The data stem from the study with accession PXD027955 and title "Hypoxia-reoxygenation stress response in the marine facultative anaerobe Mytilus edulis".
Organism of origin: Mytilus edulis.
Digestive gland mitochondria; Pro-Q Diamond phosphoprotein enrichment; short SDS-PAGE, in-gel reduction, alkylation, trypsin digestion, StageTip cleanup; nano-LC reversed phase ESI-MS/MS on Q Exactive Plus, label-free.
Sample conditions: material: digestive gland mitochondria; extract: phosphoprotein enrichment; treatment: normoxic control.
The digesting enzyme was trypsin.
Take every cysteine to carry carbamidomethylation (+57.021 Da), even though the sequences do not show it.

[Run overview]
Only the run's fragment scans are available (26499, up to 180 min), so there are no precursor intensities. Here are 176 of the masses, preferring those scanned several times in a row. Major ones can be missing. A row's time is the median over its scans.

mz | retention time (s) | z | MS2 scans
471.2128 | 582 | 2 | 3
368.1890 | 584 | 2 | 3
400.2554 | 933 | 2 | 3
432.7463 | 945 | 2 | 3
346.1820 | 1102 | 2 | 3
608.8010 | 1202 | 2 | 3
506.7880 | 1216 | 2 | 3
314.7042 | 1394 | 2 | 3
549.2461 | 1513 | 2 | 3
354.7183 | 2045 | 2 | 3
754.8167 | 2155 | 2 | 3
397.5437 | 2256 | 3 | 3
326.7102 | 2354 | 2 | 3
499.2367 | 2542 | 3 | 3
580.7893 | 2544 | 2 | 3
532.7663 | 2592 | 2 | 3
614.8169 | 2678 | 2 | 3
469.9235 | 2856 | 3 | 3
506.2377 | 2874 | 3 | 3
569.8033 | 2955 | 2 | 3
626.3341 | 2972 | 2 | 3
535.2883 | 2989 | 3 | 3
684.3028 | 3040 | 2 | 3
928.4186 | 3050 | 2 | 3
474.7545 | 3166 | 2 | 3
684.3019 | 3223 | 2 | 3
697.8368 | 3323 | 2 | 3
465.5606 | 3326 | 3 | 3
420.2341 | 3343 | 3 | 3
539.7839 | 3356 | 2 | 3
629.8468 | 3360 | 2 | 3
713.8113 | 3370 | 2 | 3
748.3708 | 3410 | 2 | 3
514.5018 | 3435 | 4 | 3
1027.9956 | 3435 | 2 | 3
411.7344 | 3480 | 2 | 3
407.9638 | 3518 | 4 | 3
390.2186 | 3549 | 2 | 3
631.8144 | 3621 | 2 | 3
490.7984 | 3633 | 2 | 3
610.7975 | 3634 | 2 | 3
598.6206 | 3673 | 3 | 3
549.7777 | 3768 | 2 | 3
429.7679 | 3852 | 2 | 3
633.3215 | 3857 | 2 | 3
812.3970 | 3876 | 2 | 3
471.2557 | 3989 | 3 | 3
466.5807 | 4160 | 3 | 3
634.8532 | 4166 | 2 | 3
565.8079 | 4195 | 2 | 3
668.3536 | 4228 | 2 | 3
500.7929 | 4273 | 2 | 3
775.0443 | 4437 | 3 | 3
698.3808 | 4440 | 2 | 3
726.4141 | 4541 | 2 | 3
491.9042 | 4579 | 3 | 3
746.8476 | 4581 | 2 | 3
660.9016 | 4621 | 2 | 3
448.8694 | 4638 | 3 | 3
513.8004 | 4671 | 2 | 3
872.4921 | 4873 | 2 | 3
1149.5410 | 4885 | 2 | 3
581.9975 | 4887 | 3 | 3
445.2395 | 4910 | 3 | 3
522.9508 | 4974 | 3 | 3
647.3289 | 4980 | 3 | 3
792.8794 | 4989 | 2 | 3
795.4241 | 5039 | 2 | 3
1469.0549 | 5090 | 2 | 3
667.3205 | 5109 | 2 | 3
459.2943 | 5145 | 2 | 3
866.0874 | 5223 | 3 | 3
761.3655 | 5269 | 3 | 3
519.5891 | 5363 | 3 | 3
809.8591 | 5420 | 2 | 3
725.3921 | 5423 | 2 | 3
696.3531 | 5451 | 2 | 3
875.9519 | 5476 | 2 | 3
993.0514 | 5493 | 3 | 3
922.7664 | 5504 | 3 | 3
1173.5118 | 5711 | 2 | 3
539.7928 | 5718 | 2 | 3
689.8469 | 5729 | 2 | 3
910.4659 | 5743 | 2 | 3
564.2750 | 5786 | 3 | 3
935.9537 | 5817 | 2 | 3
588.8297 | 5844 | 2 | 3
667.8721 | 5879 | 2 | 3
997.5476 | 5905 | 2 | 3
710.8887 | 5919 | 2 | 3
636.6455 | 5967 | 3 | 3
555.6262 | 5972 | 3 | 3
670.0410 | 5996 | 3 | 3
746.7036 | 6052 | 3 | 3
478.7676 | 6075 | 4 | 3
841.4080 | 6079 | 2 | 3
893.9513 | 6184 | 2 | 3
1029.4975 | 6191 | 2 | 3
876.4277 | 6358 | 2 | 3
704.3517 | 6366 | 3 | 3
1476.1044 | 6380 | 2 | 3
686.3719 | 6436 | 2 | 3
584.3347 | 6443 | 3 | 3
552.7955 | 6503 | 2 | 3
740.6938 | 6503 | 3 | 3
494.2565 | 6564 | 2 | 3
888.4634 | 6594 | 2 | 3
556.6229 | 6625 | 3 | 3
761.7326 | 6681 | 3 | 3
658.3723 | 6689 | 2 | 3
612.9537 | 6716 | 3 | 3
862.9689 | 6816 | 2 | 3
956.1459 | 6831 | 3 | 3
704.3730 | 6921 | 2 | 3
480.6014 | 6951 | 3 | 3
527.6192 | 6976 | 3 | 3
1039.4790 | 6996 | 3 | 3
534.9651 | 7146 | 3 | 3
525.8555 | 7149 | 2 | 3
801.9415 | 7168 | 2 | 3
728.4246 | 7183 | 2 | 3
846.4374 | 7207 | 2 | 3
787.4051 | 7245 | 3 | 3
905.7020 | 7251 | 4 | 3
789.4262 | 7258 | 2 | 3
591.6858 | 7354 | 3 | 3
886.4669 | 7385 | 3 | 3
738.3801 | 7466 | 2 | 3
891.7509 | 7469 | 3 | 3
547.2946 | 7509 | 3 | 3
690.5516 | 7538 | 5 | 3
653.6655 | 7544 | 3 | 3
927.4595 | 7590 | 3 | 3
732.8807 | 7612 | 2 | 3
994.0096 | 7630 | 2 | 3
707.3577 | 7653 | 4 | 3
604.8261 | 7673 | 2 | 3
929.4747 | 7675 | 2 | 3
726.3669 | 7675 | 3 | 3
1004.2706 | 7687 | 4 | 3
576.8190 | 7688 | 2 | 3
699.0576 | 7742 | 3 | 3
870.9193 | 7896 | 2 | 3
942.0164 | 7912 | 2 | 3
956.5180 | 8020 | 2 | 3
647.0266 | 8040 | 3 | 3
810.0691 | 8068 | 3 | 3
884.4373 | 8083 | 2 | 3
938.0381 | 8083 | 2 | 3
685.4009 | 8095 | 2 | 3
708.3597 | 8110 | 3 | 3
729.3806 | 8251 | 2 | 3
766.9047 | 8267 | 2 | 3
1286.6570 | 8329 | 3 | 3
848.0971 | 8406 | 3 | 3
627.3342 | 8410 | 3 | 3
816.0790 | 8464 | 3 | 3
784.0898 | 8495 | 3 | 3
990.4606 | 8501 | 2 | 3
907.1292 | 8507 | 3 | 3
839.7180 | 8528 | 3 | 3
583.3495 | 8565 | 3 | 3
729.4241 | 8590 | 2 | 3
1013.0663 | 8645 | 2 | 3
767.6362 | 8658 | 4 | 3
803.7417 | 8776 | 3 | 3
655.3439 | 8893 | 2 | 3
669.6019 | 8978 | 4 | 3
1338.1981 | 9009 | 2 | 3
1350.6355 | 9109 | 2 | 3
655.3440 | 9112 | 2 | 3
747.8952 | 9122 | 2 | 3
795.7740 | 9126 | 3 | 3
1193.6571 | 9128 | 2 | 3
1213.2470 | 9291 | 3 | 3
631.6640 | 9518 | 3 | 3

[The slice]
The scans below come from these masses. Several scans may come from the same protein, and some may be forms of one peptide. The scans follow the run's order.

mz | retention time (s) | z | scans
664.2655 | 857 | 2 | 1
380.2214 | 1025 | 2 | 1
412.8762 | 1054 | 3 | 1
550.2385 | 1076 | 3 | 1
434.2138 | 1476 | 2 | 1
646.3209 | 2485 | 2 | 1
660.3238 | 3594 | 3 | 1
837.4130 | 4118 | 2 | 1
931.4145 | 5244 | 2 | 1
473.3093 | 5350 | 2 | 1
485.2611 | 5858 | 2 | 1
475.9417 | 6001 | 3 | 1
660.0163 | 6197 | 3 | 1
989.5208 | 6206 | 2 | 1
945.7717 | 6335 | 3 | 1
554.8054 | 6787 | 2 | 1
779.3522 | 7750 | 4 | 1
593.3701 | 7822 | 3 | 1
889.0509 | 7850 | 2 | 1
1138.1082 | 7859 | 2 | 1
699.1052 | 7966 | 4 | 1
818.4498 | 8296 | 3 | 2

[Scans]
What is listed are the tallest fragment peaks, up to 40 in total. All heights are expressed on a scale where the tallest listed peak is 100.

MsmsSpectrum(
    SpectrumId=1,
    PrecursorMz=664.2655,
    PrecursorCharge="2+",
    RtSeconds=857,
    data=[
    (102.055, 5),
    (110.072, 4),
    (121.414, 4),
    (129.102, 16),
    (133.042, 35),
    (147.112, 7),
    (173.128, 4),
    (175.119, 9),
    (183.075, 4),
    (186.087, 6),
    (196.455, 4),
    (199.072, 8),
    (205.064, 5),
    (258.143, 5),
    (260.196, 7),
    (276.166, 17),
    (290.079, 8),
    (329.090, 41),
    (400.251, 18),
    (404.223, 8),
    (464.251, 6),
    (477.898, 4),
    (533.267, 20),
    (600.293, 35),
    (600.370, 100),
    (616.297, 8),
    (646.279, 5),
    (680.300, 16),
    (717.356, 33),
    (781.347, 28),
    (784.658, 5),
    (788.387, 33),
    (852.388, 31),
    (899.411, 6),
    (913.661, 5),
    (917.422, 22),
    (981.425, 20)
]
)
Interpretation: EGCEATM[Oxidation]EQTR (0.99)
Peak identities:
- 329.09: b3-H2O
- 133.04: imm C(cam)
- 788.39: y7-CH4SO
- 717.36: y6-CH4SO
- 852.39: y7
- 781.35: y6
- 981.43: y8
- 533.27: y4
- 276.17: y2
- 680.30: y5
- 175.12: y1
- 404.22: y3
- 102.06: a1

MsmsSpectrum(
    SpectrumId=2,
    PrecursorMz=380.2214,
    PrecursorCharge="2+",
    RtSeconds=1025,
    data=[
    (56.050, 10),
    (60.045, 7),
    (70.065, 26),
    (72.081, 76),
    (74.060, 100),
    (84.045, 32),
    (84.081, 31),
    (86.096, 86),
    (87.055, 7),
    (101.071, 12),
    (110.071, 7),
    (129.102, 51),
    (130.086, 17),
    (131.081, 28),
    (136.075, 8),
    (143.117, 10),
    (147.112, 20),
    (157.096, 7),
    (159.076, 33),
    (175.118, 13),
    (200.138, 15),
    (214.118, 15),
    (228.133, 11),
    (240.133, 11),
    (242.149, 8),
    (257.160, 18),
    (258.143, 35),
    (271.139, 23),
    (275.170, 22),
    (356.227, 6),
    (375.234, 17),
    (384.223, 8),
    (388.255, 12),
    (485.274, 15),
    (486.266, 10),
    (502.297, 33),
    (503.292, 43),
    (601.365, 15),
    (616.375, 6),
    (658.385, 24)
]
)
Interpretation: TGVNIQK (0.99)
Peak identities:
- 74.06: a1
- 86.10: imm L/I
- 72.08: imm V
- 129.10: y1-H2O
- 258.14: b3
- 159.08: b2
- 502.30: y4
- 84.05: imm Q-NH3
- 84.08: imm K-NH3
- 131.08: a2
- 658.39: y6
- 271.14: internal GVN
- 275.17: y2
- 147.11: y1
- 257.16: y2-H2O
- 130.09: y1-NH3
- 485.27: b5
- 214.12: internal VN
- 200.14: internal NI-CO
- 601.37: y5
- 388.26: y3
- 101.07: imm Q
- 228.13: internal NI
- 240.13: b3-H2O
- 384.22: internal GVNI
- 242.15: internal IQ
- 157.10: internal GV
- 87.06: imm N

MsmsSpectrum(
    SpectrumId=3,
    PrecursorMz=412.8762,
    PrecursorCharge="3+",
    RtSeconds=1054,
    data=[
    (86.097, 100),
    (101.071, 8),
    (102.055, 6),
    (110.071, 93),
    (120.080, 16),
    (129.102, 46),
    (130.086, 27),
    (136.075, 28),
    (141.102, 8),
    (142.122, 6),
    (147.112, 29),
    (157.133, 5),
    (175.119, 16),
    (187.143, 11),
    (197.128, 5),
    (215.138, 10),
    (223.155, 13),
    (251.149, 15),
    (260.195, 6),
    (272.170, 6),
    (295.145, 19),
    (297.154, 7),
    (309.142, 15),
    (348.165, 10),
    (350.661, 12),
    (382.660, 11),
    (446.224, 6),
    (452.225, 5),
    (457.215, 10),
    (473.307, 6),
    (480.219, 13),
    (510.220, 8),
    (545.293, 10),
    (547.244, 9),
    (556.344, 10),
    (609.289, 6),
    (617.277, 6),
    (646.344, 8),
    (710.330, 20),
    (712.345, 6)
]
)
Interpretation: HLDNHM[Oxidation]VNIK (0.99)
Peak identities:
- 86.10: imm L/I
- 110.07: imm H
- 129.10: y1-H2O
- 147.11: y1
- 130.09: y1-NH3
- 309.14: b5 2+
- 251.15: b2
- 480.22: b4
- 223.16: a2
- 382.66: b6 2+
- 556.34: y5-CH4SO
- 348.17: b3-H2O
- 617.28: b5
- 260.20: y2
- 473.31: y4
- 452.23: a4

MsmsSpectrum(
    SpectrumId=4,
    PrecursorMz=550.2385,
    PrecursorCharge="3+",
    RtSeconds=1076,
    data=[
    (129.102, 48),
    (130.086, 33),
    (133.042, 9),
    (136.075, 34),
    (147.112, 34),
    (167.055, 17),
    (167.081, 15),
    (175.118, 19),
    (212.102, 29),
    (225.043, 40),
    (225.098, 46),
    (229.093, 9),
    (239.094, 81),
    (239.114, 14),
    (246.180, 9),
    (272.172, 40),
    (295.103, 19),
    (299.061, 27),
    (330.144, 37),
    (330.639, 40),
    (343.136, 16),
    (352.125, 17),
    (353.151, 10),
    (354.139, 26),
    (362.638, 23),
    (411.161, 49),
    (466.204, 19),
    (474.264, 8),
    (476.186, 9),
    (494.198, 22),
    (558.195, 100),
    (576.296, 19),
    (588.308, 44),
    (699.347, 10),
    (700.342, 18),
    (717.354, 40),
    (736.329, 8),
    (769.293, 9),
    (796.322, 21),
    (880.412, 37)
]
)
Interpretation: SHEGM[Oxidation]PNYENNNVK (0.99)
Peak identities:
- 558.20: b5
- 411.16: b4
- 129.10: y1-H2O
- 225.10: b2
- 588.31: y5
- 717.35: y6
- 880.41: y7
- 136.08: imm Y
- 147.11: y1
- 130.09: y1-NH3
- 212.10: internal PN
- 354.14: b3
- 494.20: b5-CH4SO
- 343.14: internal NNN
- 229.09: internal NN
- 769.29: b7
- 246.18: y2
- 474.26: y4

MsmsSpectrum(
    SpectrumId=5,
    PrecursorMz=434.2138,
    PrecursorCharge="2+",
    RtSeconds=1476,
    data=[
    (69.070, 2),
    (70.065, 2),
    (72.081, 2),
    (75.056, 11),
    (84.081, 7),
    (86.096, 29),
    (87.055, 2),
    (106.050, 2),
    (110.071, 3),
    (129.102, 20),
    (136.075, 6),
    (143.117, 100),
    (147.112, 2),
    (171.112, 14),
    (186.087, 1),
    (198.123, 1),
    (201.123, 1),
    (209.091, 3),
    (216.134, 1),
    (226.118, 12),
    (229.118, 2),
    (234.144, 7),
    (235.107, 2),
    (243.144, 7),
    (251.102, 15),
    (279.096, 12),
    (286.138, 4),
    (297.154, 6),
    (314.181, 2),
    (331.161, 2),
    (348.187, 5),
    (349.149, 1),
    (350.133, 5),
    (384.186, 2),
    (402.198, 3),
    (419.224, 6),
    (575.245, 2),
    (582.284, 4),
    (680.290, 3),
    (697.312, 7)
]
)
Interpretation: GIDYANKS (0.99)
Peak identities:
- 143.12: a2
- 86.10: imm L/I
- 251.10: internal DY-CO
- 171.11: b2
- 279.10: internal DY
- 697.31: y6
- 84.08: imm K-NH3
- 234.14: y2
- 243.14: internal NK
- 136.08: imm Y
- 419.22: y4
- 350.13: internal DYA
- 348.19: y3
- 286.14: b3
- 582.28: y5
- 680.29: y6-NH3
- 402.20: y4-NH3
- 331.16: y3-NH3
- 235.11: internal YA
- 87.06: imm N
- 106.05: y1
- 314.18: internal ANK
- 229.12: internal ID
- 186.09: internal AN
- 201.12: internal ID-CO
- 349.15: internal YAN
- 216.13: y2-H2O

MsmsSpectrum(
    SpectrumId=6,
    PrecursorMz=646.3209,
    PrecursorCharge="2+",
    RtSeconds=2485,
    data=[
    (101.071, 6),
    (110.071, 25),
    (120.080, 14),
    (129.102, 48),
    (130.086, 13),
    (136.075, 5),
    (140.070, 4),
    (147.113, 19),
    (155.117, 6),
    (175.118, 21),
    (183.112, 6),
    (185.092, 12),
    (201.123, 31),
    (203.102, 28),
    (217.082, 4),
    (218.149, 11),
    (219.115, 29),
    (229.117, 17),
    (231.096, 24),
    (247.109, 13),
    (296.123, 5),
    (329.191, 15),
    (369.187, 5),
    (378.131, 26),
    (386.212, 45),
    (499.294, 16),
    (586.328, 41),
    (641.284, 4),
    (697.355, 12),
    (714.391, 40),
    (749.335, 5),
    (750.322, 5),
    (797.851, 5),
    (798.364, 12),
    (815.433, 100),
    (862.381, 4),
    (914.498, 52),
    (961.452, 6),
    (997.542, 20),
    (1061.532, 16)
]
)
Interpretation: TEM[Oxidation]VTQSLGPGR (0.99)
Peak identities:
- 815.43: y8
- 914.50: y9
- 386.21: y4
- 586.33: y6
- 714.39: y7
- 201.12: internal VT
- 219.12: internal M[Oxidation]V-CO
- 203.10: a2
- 378.13: b3
- 231.10: b2
- 175.12: y1
- 997.54: y10-CH4SO
- 1061.53: y10
- 499.29: y5
- 329.19: y3
- 247.11: internal M[Oxidation]V
- 697.36: y7-NH3
- 183.11: internal VT-H2O
- 101.07: imm Q
- 369.19: y4-NH3

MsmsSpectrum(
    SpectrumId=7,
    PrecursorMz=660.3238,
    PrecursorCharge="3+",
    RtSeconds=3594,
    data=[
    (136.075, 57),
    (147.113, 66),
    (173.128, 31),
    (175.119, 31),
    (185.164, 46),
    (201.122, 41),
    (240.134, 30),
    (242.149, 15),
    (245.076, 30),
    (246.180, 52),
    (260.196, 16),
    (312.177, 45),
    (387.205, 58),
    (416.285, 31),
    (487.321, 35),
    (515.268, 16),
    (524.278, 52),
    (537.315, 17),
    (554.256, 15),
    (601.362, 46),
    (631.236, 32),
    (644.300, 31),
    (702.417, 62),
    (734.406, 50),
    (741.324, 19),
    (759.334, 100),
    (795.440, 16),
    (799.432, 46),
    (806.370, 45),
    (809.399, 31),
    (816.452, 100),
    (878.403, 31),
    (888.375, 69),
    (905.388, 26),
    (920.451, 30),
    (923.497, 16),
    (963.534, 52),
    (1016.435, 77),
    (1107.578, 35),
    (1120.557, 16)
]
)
Interpretation: KPGMTEDEQFNTNAGIVK (0.99)
Peak identities:
- 816.45: y8
- 759.33: b7
- 1016.44: b9
- 888.38: b8
- 147.11: y1
- 702.42: y7
- 963.53: y9
- 246.18: y2
- 601.36: y6
- 799.43: y8-NH3
- 487.32: y5
- 631.24: internal PGMTED
- 644.30: b6
- 416.29: y4
- 245.08: internal ED
- 741.32: b7-H2O
- 515.27: b5
- 242.15: internal AGI

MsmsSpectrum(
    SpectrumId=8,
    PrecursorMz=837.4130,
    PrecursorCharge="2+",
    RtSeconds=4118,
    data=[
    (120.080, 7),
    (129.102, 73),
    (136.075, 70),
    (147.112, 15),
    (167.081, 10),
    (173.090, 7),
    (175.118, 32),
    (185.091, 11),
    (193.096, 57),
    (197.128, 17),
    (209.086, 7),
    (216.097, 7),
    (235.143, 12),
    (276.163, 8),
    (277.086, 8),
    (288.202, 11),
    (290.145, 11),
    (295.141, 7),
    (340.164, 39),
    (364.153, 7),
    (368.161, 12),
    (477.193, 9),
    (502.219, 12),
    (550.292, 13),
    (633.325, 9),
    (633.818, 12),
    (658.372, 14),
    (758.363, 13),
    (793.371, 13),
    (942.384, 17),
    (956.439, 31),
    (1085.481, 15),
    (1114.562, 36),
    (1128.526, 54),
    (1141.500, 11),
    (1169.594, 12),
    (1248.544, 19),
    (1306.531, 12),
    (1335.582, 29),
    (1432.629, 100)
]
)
Interpretation: LKPSYEYQDEVFR (0.99)
Peak identities:
- 1432.63: y11
- 136.08: imm Y
- 175.12: y1
- 956.44: y7
- 1335.58: y10
- 1248.54: y9
- 1085.48: y8
- 793.37: y6
- 550.29: y4
- 477.19: internal PSYE
- 120.08: imm F

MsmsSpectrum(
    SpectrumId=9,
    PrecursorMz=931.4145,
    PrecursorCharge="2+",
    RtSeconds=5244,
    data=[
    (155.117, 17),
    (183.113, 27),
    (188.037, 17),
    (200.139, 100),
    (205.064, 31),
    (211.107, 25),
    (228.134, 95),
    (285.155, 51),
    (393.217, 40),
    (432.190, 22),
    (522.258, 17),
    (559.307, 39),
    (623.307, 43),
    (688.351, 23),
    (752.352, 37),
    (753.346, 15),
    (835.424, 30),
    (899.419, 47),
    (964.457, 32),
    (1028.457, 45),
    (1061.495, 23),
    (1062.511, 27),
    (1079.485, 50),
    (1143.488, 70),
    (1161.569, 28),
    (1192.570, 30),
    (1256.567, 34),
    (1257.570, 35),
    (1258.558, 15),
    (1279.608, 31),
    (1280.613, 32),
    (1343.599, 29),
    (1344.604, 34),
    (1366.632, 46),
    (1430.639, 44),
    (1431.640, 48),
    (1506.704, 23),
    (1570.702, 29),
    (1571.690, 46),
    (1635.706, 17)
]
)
Interpretation: NLGM[Oxidation]SSLDEFETEM[Oxidation]VK (0.99)
Peak identities:
- 200.14: a2
- 228.13: b2
- 1143.49: y9
- 285.16: b3
- 1079.49: y9-CH4SO
- 1431.64: y12 13C
- 899.42: y7
- 1366.63: y12-CH4SO
- 1028.46: y8
- 1430.64: y12
- 623.31: y5
- 393.22: y3
- 559.31: y5-CH4SO
- 752.35: y6
- 1257.57: y10 13C
- 1256.57: y10
- 1344.60: y11 13C
- 964.46: y8-CH4SO
- 1280.61: y11-CH4SO 13C
- 1279.61: y11-CH4SO
- 205.06: internal GM[Oxidation]
- 835.42: y7-CH4SO
- 1192.57: y10-CH4SO
- 1343.60: y11
- 211.11: b2-NH3
- 688.35: y6-CH4SO
- 432.19: b4
- 522.26: y4

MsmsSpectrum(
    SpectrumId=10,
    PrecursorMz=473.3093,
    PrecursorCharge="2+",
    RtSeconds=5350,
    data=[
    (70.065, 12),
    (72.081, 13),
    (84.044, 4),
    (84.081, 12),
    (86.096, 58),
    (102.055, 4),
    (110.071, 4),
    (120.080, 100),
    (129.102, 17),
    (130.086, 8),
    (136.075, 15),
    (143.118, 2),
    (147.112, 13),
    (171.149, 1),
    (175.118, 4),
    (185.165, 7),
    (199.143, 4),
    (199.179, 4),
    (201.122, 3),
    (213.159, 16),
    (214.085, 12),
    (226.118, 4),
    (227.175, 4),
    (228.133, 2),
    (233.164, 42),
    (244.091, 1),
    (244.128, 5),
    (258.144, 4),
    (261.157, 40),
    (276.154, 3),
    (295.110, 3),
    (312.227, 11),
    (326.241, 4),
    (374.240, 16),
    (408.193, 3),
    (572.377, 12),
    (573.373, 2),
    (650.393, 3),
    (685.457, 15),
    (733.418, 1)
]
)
Interpretation: FLIVVINK (0.99)
Peak identities:
- 120.08: imm F
- 86.10: imm L/I
- 233.16: a2
- 261.16: b2
- 129.10: y1-H2O
- 374.24: b3
- 213.16: internal IV
- 685.46: b6
- 147.11: y1
- 72.08: imm V
- 572.38: b5
- 84.08: imm K-NH3
- 312.23: internal IVV
- 130.09: y1-NH3
- 185.17: internal IV-CO
- 244.13: y2-NH3
- 199.18: internal LI-CO
- 227.18: internal LI
- 326.24: internal LIV
- 199.14: internal VV
- 228.13: internal IN
- 171.15: internal VV-CO

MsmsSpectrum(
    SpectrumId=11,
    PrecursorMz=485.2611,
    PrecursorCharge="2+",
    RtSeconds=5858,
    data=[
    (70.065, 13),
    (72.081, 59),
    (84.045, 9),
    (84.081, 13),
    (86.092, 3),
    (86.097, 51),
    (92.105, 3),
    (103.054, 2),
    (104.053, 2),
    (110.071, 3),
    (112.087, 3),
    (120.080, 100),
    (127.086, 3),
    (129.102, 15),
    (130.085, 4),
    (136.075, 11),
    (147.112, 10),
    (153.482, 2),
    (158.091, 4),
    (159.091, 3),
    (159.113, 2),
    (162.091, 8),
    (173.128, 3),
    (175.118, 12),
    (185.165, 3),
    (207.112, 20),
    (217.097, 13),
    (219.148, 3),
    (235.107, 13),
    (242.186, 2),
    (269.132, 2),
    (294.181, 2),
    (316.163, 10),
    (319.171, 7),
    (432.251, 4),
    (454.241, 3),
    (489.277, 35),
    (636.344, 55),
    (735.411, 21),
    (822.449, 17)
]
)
Interpretation: FSVFGLGSR (0.99)
Peak identities:
- 120.08: imm F
- 72.08: imm V
- 636.34: y6
- 86.10: imm L/I
- 489.28: y5
- 735.41: y7
- 207.11: a2
- 822.45: y8
- 217.10: b2-H2O
- 235.11: b2
- 175.12: y1
- 316.16: b3-H2O
- 319.17: y3
- 158.09: y1-NH3
- 432.25: y4
- 112.09: imm R-NH3

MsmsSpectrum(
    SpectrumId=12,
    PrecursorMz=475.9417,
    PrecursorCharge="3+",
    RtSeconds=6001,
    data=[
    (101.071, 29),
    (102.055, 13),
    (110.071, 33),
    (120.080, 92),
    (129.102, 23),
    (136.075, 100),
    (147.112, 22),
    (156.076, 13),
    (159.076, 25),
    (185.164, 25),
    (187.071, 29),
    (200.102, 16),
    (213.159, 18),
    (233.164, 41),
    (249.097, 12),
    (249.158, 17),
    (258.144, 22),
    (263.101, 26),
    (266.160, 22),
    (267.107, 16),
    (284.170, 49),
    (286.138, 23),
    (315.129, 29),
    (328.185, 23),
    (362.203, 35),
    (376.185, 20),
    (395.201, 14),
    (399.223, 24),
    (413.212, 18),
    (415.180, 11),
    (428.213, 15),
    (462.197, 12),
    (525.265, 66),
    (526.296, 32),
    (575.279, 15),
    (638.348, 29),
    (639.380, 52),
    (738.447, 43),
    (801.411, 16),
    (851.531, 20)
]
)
Interpretation: LFDAQIVILEHK (0.99)
Peak identities:
- 120.08: imm F
- 639.38: y5
- 284.17: y2
- 738.45: y6
- 233.16: a2
- 110.07: imm H
- 526.30: y4
- 101.07: imm Q
- 315.13: internal DAQ
- 129.10: y1-H2O
- 266.16: y2-H2O
- 147.11: y1
- 851.53: y7
- 376.19: b3
- 413.21: y3
- 575.28: b5
- 428.21: internal DAQI
- 395.20: y3-H2O
- 102.06: imm E
- 462.20: internal FDAQ

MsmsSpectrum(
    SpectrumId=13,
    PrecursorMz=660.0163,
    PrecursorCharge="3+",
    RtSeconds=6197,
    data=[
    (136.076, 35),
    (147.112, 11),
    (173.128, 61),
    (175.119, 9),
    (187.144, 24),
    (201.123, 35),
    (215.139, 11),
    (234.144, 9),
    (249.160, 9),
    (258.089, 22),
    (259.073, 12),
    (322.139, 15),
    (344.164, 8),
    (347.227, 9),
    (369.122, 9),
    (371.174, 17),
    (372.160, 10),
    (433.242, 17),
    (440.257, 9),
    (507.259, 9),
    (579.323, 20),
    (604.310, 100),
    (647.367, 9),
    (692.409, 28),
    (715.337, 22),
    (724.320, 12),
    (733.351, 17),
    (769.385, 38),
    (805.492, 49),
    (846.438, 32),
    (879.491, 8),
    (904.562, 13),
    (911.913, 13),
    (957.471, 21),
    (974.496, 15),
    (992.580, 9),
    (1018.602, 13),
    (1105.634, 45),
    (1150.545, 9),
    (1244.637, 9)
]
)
Interpretation: TVVTGYLGNVQLEPCLSK (0.99)
Peak identities:
- 604.31: y5
- 173.13: a2
- 201.12: b2
- 136.08: imm Y
- 846.44: y7
- 258.09: internal PC
- 715.34: y6-H2O
- 957.47: y8-NH3
- 733.35: y6
- 371.17: internal PCL
- 322.14: internal TGY
- 974.50: y8
- 147.11: y1
- 347.23: y3
- 234.14: y2
- 1244.64: y11
- 507.26: y4

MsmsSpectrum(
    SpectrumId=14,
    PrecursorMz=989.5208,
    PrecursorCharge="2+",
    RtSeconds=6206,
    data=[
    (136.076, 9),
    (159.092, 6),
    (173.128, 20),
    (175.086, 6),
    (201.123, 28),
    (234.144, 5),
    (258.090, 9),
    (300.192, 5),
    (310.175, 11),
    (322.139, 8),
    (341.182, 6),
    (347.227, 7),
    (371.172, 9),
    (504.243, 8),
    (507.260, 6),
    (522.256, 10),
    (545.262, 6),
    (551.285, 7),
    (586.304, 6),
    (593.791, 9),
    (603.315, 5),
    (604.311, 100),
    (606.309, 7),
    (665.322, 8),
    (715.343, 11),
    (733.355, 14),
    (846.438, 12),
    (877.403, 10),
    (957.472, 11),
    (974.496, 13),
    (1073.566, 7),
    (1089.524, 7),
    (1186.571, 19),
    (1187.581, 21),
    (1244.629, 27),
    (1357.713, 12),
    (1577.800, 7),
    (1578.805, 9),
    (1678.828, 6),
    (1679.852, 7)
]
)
Same neutral mass as scan 13, at another charge and at about the same time. Shared peaks include that scan's y2, y3, y4, y5, y6, y7, y8 and y11.
Interpretation: TVVTGYLGNVQLEPCLSK (0.99)
Peak identities:
- 604.31: y5
- 201.12: b2
- 1244.63: y11
- 173.13: a2
- 733.36: y6
- 974.50: y8
- 1357.71: y12
- 846.44: y7
- 957.47: y8-NH3
- 715.34: y6-H2O
- 258.09: internal PC
- 136.08: imm Y
- 1578.81: y14 13C
- 371.17: internal PCL
- 322.14: internal TGY
- 1073.57: y9
- 1577.80: y14
- 347.23: y3
- 507.26: y4
- 586.30: y5-H2O
- 603.32: b6-H2O
- 234.14: y2
- 300.19: b3

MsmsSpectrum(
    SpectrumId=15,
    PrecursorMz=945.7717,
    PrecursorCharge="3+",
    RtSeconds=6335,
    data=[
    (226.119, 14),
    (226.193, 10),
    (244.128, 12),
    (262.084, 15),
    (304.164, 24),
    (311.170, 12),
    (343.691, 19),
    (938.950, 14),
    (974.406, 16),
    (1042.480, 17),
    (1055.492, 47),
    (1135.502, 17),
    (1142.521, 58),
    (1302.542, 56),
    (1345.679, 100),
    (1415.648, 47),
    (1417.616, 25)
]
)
Interpretation: VSGVEEEDITGGFVLCSPENLCHTGK as its M+1 isotope (0.60)
Peak identities:
- 1142.52: y10
- 1302.54: y11
- 1055.49: y9
- 1415.65: y12
- 304.16: internal GFV
- 226.12: b3-H2O
- 938.95: y17 2+
- 244.13: b3

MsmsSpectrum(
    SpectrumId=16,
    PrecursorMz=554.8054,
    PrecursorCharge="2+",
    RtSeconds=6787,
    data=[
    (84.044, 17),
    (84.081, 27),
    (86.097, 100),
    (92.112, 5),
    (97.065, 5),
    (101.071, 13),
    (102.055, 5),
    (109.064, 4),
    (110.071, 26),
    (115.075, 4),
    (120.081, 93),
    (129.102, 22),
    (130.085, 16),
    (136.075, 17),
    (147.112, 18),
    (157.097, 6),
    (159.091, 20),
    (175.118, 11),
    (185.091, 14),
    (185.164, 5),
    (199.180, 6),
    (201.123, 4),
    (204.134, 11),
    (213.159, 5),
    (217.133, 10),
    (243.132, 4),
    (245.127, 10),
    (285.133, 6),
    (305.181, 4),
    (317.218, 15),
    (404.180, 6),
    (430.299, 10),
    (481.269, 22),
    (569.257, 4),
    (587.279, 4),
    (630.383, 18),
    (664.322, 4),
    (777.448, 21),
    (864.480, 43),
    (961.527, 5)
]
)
Interpretation: FPSFAELGLK (0.99)
Peak identities:
- 86.10: imm L/I
- 120.08: imm F
- 864.48: y8
- 84.08: imm K-NH3
- 129.10: y1-H2O
- 481.27: y9 2+
- 777.45: y7
- 630.38: y6
- 147.11: y1
- 84.04: imm E-H2O
- 130.09: y1-NH3
- 317.22: y3
- 185.09: internal PS
- 217.13: a2
- 245.13: b2
- 430.30: y4
- 157.10: internal PS-CO
- 961.53: y9
- 102.06: imm E
- 243.13: internal EL

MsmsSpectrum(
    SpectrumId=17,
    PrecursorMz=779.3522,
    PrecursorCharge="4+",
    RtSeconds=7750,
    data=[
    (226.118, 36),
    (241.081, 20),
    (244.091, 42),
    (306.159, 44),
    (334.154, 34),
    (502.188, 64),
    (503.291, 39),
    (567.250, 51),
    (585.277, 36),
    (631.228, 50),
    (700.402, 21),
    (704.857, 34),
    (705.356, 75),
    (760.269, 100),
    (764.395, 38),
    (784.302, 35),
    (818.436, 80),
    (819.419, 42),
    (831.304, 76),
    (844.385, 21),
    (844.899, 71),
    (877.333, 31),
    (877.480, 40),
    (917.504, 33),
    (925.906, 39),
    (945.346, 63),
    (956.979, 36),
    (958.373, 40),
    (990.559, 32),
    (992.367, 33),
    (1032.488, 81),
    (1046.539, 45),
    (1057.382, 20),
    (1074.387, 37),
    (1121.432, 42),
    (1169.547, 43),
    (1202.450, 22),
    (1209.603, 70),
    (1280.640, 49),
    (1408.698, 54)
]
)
Interpretation: RDDDEEANEQFQDLGAAYEVLSDAEKR as its M+1 isotope (0.90); else RDDDEEANEQFQ[Deamidated]DLGAAYEVLSDAEKR (0.05)
Peak identities, taking the likeliest candidate:
- 760.27: b6
- 818.44: y7
- 831.30: b7
- 705.36: y6
- 1209.60: y10
- 502.19: b4
- 945.35: b8
- 1408.70: y13
- 631.23: b5
- 1280.64: y11
- 1046.54: y9
- 244.09: internal NE
- 503.29: y4
- 1074.39: b9
- 704.86: y13 2+
- 917.50: y8
- 1202.45: b10
- 1057.38: b9-NH3

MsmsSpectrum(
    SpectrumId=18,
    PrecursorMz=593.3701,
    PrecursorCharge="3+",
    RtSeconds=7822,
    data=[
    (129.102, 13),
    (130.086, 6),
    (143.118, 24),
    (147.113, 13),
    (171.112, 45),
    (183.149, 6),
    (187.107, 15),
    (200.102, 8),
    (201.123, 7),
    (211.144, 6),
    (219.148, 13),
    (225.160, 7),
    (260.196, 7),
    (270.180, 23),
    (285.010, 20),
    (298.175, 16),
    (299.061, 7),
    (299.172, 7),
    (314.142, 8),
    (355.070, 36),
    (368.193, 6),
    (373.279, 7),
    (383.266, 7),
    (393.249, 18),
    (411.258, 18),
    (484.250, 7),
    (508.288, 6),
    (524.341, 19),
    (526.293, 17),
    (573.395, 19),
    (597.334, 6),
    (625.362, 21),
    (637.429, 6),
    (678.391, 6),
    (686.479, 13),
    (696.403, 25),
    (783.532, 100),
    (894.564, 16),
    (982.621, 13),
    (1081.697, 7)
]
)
Interpretation: VAVLGAGGAVAQPLSLLLK as its M+1 isotope (0.99)
Peak identities:
- 783.53: y7
- 171.11: b2
- 696.40: b9
- 143.12: a2
- 270.18: b3
- 625.36: b8
- 524.34: internal PLSLL
- 573.40: y5
- 411.26: internal PLSL
- 894.56: y8-NH3
- 298.18: internal PLS
- 686.48: y6
- 129.10: y1-H2O
- 147.11: y1
- 982.62: y9
- 200.10: internal AQ
- 299.17: internal VAQ
- 260.20: y2
- 373.28: y3
- 201.12: internal LS
- 383.27: b4
- 1081.70: y10
- 678.39: b9-H2O
- 183.15: internal PL-CO
- 130.09: y1-NH3
- 637.43: internal PLSLLL
- 211.14: internal PL

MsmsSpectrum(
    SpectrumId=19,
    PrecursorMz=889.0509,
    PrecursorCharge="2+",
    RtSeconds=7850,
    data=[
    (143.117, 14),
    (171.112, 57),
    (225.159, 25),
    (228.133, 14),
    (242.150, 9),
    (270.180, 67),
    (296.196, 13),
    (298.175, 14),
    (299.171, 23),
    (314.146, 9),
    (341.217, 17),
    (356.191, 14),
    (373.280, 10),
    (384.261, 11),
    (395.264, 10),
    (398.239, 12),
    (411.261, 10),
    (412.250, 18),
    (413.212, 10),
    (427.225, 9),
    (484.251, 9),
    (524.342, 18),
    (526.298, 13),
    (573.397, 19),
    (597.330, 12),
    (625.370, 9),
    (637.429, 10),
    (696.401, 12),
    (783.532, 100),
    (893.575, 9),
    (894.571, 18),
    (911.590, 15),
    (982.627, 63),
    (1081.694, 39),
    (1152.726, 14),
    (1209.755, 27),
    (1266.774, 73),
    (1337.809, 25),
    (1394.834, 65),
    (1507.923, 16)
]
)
Interpretation: VAVLGAGGAVAQPLSLLLK (0.99)
Peak identities:
- 783.53: y7
- 1266.77: y13
- 270.18: b3
- 1394.83: y15
- 982.63: y9
- 171.11: b2
- 1081.69: y10
- 1209.76: y12
- 1337.81: y14
- 299.17: internal VAQ
- 573.40: y5
- 894.57: y8-NH3
- 524.34: internal PLSLL
- 341.22: internal AVLG
- 1507.92: y16
- 911.59: y8
- 143.12: a2
- 1152.73: y11
- 298.18: internal PLS
- 228.13: internal GAV
- 696.40: b9
- 373.28: y3
- 411.26: internal PLSL
- 637.43: internal PLSLLL
- 893.58: y8-H2O
- 242.15: internal LGA
- 625.37: b8

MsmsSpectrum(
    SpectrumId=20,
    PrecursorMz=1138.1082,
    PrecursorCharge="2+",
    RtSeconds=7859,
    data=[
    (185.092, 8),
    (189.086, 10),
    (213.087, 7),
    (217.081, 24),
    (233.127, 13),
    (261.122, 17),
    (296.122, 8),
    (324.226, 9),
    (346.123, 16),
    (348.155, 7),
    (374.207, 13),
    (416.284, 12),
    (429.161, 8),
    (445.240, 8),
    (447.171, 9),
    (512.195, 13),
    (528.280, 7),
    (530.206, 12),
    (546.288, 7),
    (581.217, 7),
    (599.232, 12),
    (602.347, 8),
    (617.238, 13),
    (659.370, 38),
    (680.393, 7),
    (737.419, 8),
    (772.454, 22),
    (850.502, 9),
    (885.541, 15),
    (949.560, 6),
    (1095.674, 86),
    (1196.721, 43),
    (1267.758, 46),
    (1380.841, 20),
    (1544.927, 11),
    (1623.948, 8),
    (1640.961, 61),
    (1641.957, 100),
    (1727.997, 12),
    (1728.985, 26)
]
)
Interpretation: SEETTSPYLATPLLLGGEGIVK (0.99)
Peak identities:
- 1641.96: y16 13C
- 1095.67: y11
- 1640.96: y16
- 1267.76: y13
- 1196.72: y12
- 659.37: y7
- 217.08: b2
- 772.45: y8
- 1380.84: y14
- 261.12: internal PY
- 346.12: b3
- 885.54: y9
- 617.24: b6-H2O
- 374.21: internal PYL
- 233.13: internal PY-CO
- 1728.00: y17
- 416.28: y4
- 530.21: b5-H2O
- 189.09: a2
- 447.17: b4
- 324.23: internal PLL
- 445.24: internal PYLA
- 185.09: internal SP
- 429.16: b4-H2O
- 602.35: y6
- 348.16: internal SPY
- 546.29: internal PYLAT

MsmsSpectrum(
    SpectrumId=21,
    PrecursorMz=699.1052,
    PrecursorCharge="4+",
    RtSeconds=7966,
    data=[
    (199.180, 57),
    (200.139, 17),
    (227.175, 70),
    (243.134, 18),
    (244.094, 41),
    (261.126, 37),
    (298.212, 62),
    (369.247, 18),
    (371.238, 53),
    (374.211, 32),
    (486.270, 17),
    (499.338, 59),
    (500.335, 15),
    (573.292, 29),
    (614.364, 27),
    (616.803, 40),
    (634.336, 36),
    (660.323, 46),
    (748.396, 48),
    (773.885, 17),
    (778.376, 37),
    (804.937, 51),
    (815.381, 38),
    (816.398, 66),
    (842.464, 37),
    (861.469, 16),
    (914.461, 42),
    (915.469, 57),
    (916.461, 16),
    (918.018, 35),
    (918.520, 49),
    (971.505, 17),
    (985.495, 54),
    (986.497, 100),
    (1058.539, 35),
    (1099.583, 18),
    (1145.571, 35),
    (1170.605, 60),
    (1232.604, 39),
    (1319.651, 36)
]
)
Interpretation: GPAFIEYIDQLNLSSSSEDIDKPVR (0.99)
Peak identities:
- 499.34: y4
- 371.24: y3
- 660.32: y12 2+
- 616.80: y11 2+
- 1232.60: y11
- 842.46: y7
- 778.38: b7
- 1319.65: y12
- 1145.57: y10
- 1058.54: y9
- 573.29: y10 2+
- 614.36: y5
- 971.51: y8
- 773.89: y14 2+
- 486.27: b5

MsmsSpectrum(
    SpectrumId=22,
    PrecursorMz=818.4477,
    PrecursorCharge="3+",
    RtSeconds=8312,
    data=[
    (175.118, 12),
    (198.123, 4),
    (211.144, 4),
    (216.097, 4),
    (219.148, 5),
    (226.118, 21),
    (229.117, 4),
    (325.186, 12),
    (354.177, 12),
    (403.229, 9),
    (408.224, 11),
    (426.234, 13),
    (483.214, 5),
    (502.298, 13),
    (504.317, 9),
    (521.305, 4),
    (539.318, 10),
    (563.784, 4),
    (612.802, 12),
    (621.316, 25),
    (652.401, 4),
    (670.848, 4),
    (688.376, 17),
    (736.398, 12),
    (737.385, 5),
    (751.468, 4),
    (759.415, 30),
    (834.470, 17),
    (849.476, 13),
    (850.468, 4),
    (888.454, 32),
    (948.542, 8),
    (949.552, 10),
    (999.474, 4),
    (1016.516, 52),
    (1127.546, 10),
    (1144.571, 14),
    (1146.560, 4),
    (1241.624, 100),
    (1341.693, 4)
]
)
Interpretation: GGTPINTIIVFVPQQEAWVVER (0.99)
Peak identities:
- 1241.62: y10
- 1016.52: y8
- 888.45: y7
- 759.42: y6
- 621.32: y10 2+
- 226.12: internal PQ
- 688.38: y5
- 1144.57: y9
- 502.30: y4
- 849.48: b9-H2O
- 426.23: b5
- 736.40: b8-H2O
- 354.18: internal PQQ
- 325.19: internal PIN
- 175.12: y1
- 612.80: y10-NH3 2+
- 408.22: b5-H2O
- 1127.55: y9-NH3
- 539.32: internal PINTI
- 403.23: y3
- 948.54: b10-H2O
- 737.39: b8-NH3
- 563.78: y9-H2O 2+
- 652.40: internal PINTII
- 670.85: y11 2+
- 216.10: b3
- 850.47: y14 2+
- 198.12: internal PQ-CO
- 211.14: internal PI
- 229.12: internal VE

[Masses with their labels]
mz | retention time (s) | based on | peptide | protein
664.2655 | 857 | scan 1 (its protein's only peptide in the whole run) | EGCEATM[Oxidation]EQTR | PTN (A0A8S3VQP2) (rests on one peptide)
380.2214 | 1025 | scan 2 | TGVNIQK | hydroxymethylglutaryl-CoA lyase (A0A8S3SFH5)
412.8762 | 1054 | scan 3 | HLDNHM[Oxidation]VNIK | DNAJB11 (A0A8S3TPG5)
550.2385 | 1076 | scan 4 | SHEGM[Oxidation]PNYENNNVK | DNAJB11 (A0A8S3TPG5)
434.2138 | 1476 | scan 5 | GIDYANKS | Malate dehydrogenase, mitochondrial (A0A8S3V8Q7)
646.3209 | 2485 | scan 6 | TEM[Oxidation]VTQSLGPGR | DNAJB11 (A0A8S3TPG5)
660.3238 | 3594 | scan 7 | KPGMTEDEQFNTNAGIVK | Malate dehydrogenase, mitochondrial (A0A8S3V8Q7)
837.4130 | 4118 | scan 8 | LKPSYEYQDEVFR | Nitric oxide synthase 1 (A0A8S3VI22)
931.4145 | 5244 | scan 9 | NLGM[Oxidation]SSLDEFETEM[Oxidation]VK | Malate dehydrogenase, mitochondrial (A0A8S3V8Q7)
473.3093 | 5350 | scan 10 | FLIVVINK | ERF3 (A0A8S3URJ0)
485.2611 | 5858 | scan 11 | FSVFGLGSR | Nitric oxide synthase 1 (A0A8S3VI22)
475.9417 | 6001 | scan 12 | LFDAQIVILEHK | ERF3 (A0A8S3URJ0)
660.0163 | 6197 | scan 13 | TVVTGYLGNVQLEPCLSK | Malate dehydrogenase, mitochondrial (A0A8S3V8Q7)
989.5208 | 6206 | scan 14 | TVVTGYLGNVQLEPCLSK | Malate dehydrogenase, mitochondrial (A0A8S3V8Q7)
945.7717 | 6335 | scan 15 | VSGVEEEDITGGFVLCSPENLCHTGK as its M+1 isotope (uncertain) | ERF3 (A0A8S3URJ0), if the peptide is right
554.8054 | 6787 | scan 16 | FPSFAELGLK | Nitric oxide synthase 1 (A0A8S3VI22)
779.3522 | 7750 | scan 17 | RDDDEEANEQFQDLGAAYEVLSDAEKR as its M+1 isotope | DNAJB11 (A0A8S3TPG5)
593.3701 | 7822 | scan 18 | VAVLGAGGAVAQPLSLLLK as its M+1 isotope | Malate dehydrogenase, mitochondrial (A0A8S3V8Q7)
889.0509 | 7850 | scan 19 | VAVLGAGGAVAQPLSLLLK | Malate dehydrogenase, mitochondrial (A0A8S3V8Q7)
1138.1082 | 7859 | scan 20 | SEETTSPYLATPLLLGGEGIVK | Malate dehydrogenase, mitochondrial (A0A8S3V8Q7)
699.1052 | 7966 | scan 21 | GPAFIEYIDQLNLSSSSEDIDKPVR | ERF3 (A0A8S3URJ0)
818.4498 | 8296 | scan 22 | GGTPINTIIVFVPQQEAWVVER | Uncharacterized protein C16G5.07c,Stomatin-like protein 2, mitochondrial (A0A8S3Q175)

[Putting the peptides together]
- Scans 3, 4, 6 and 17: 4 peptides of DNAJB11 (MEDL_48135, A0A8S3TPG5). These scans cover residues 60-86, 174-185, 280-289 and 303-316 of its 362 residues.
- Scans 5, 7, 9, 13, 14, 18, 19 and 20: 6 peptides of Malate dehydrogenase, mitochondrial (MEDL_62807, A0A8S3V8Q7). These scans cover residues 32-50, 80-97, 110-127, 284-321 and 334-341 of its 341 residues.
- Scans 8, 11 and 16: 3 peptides of Nitric oxide synthase 1 (MEDL_64768, A0A8S3VI22). These scans cover residues 536-545, 685-697 and 864-872 of its 1422 residues.
- Scans 10, 12 and 21: 3 peptides of ERF3 (MEDL_60514, A0A8S3URJ0). These scans cover residues 299-306, 368-392 and 481-492 of its 586 residues. Scan 15 may belong here too.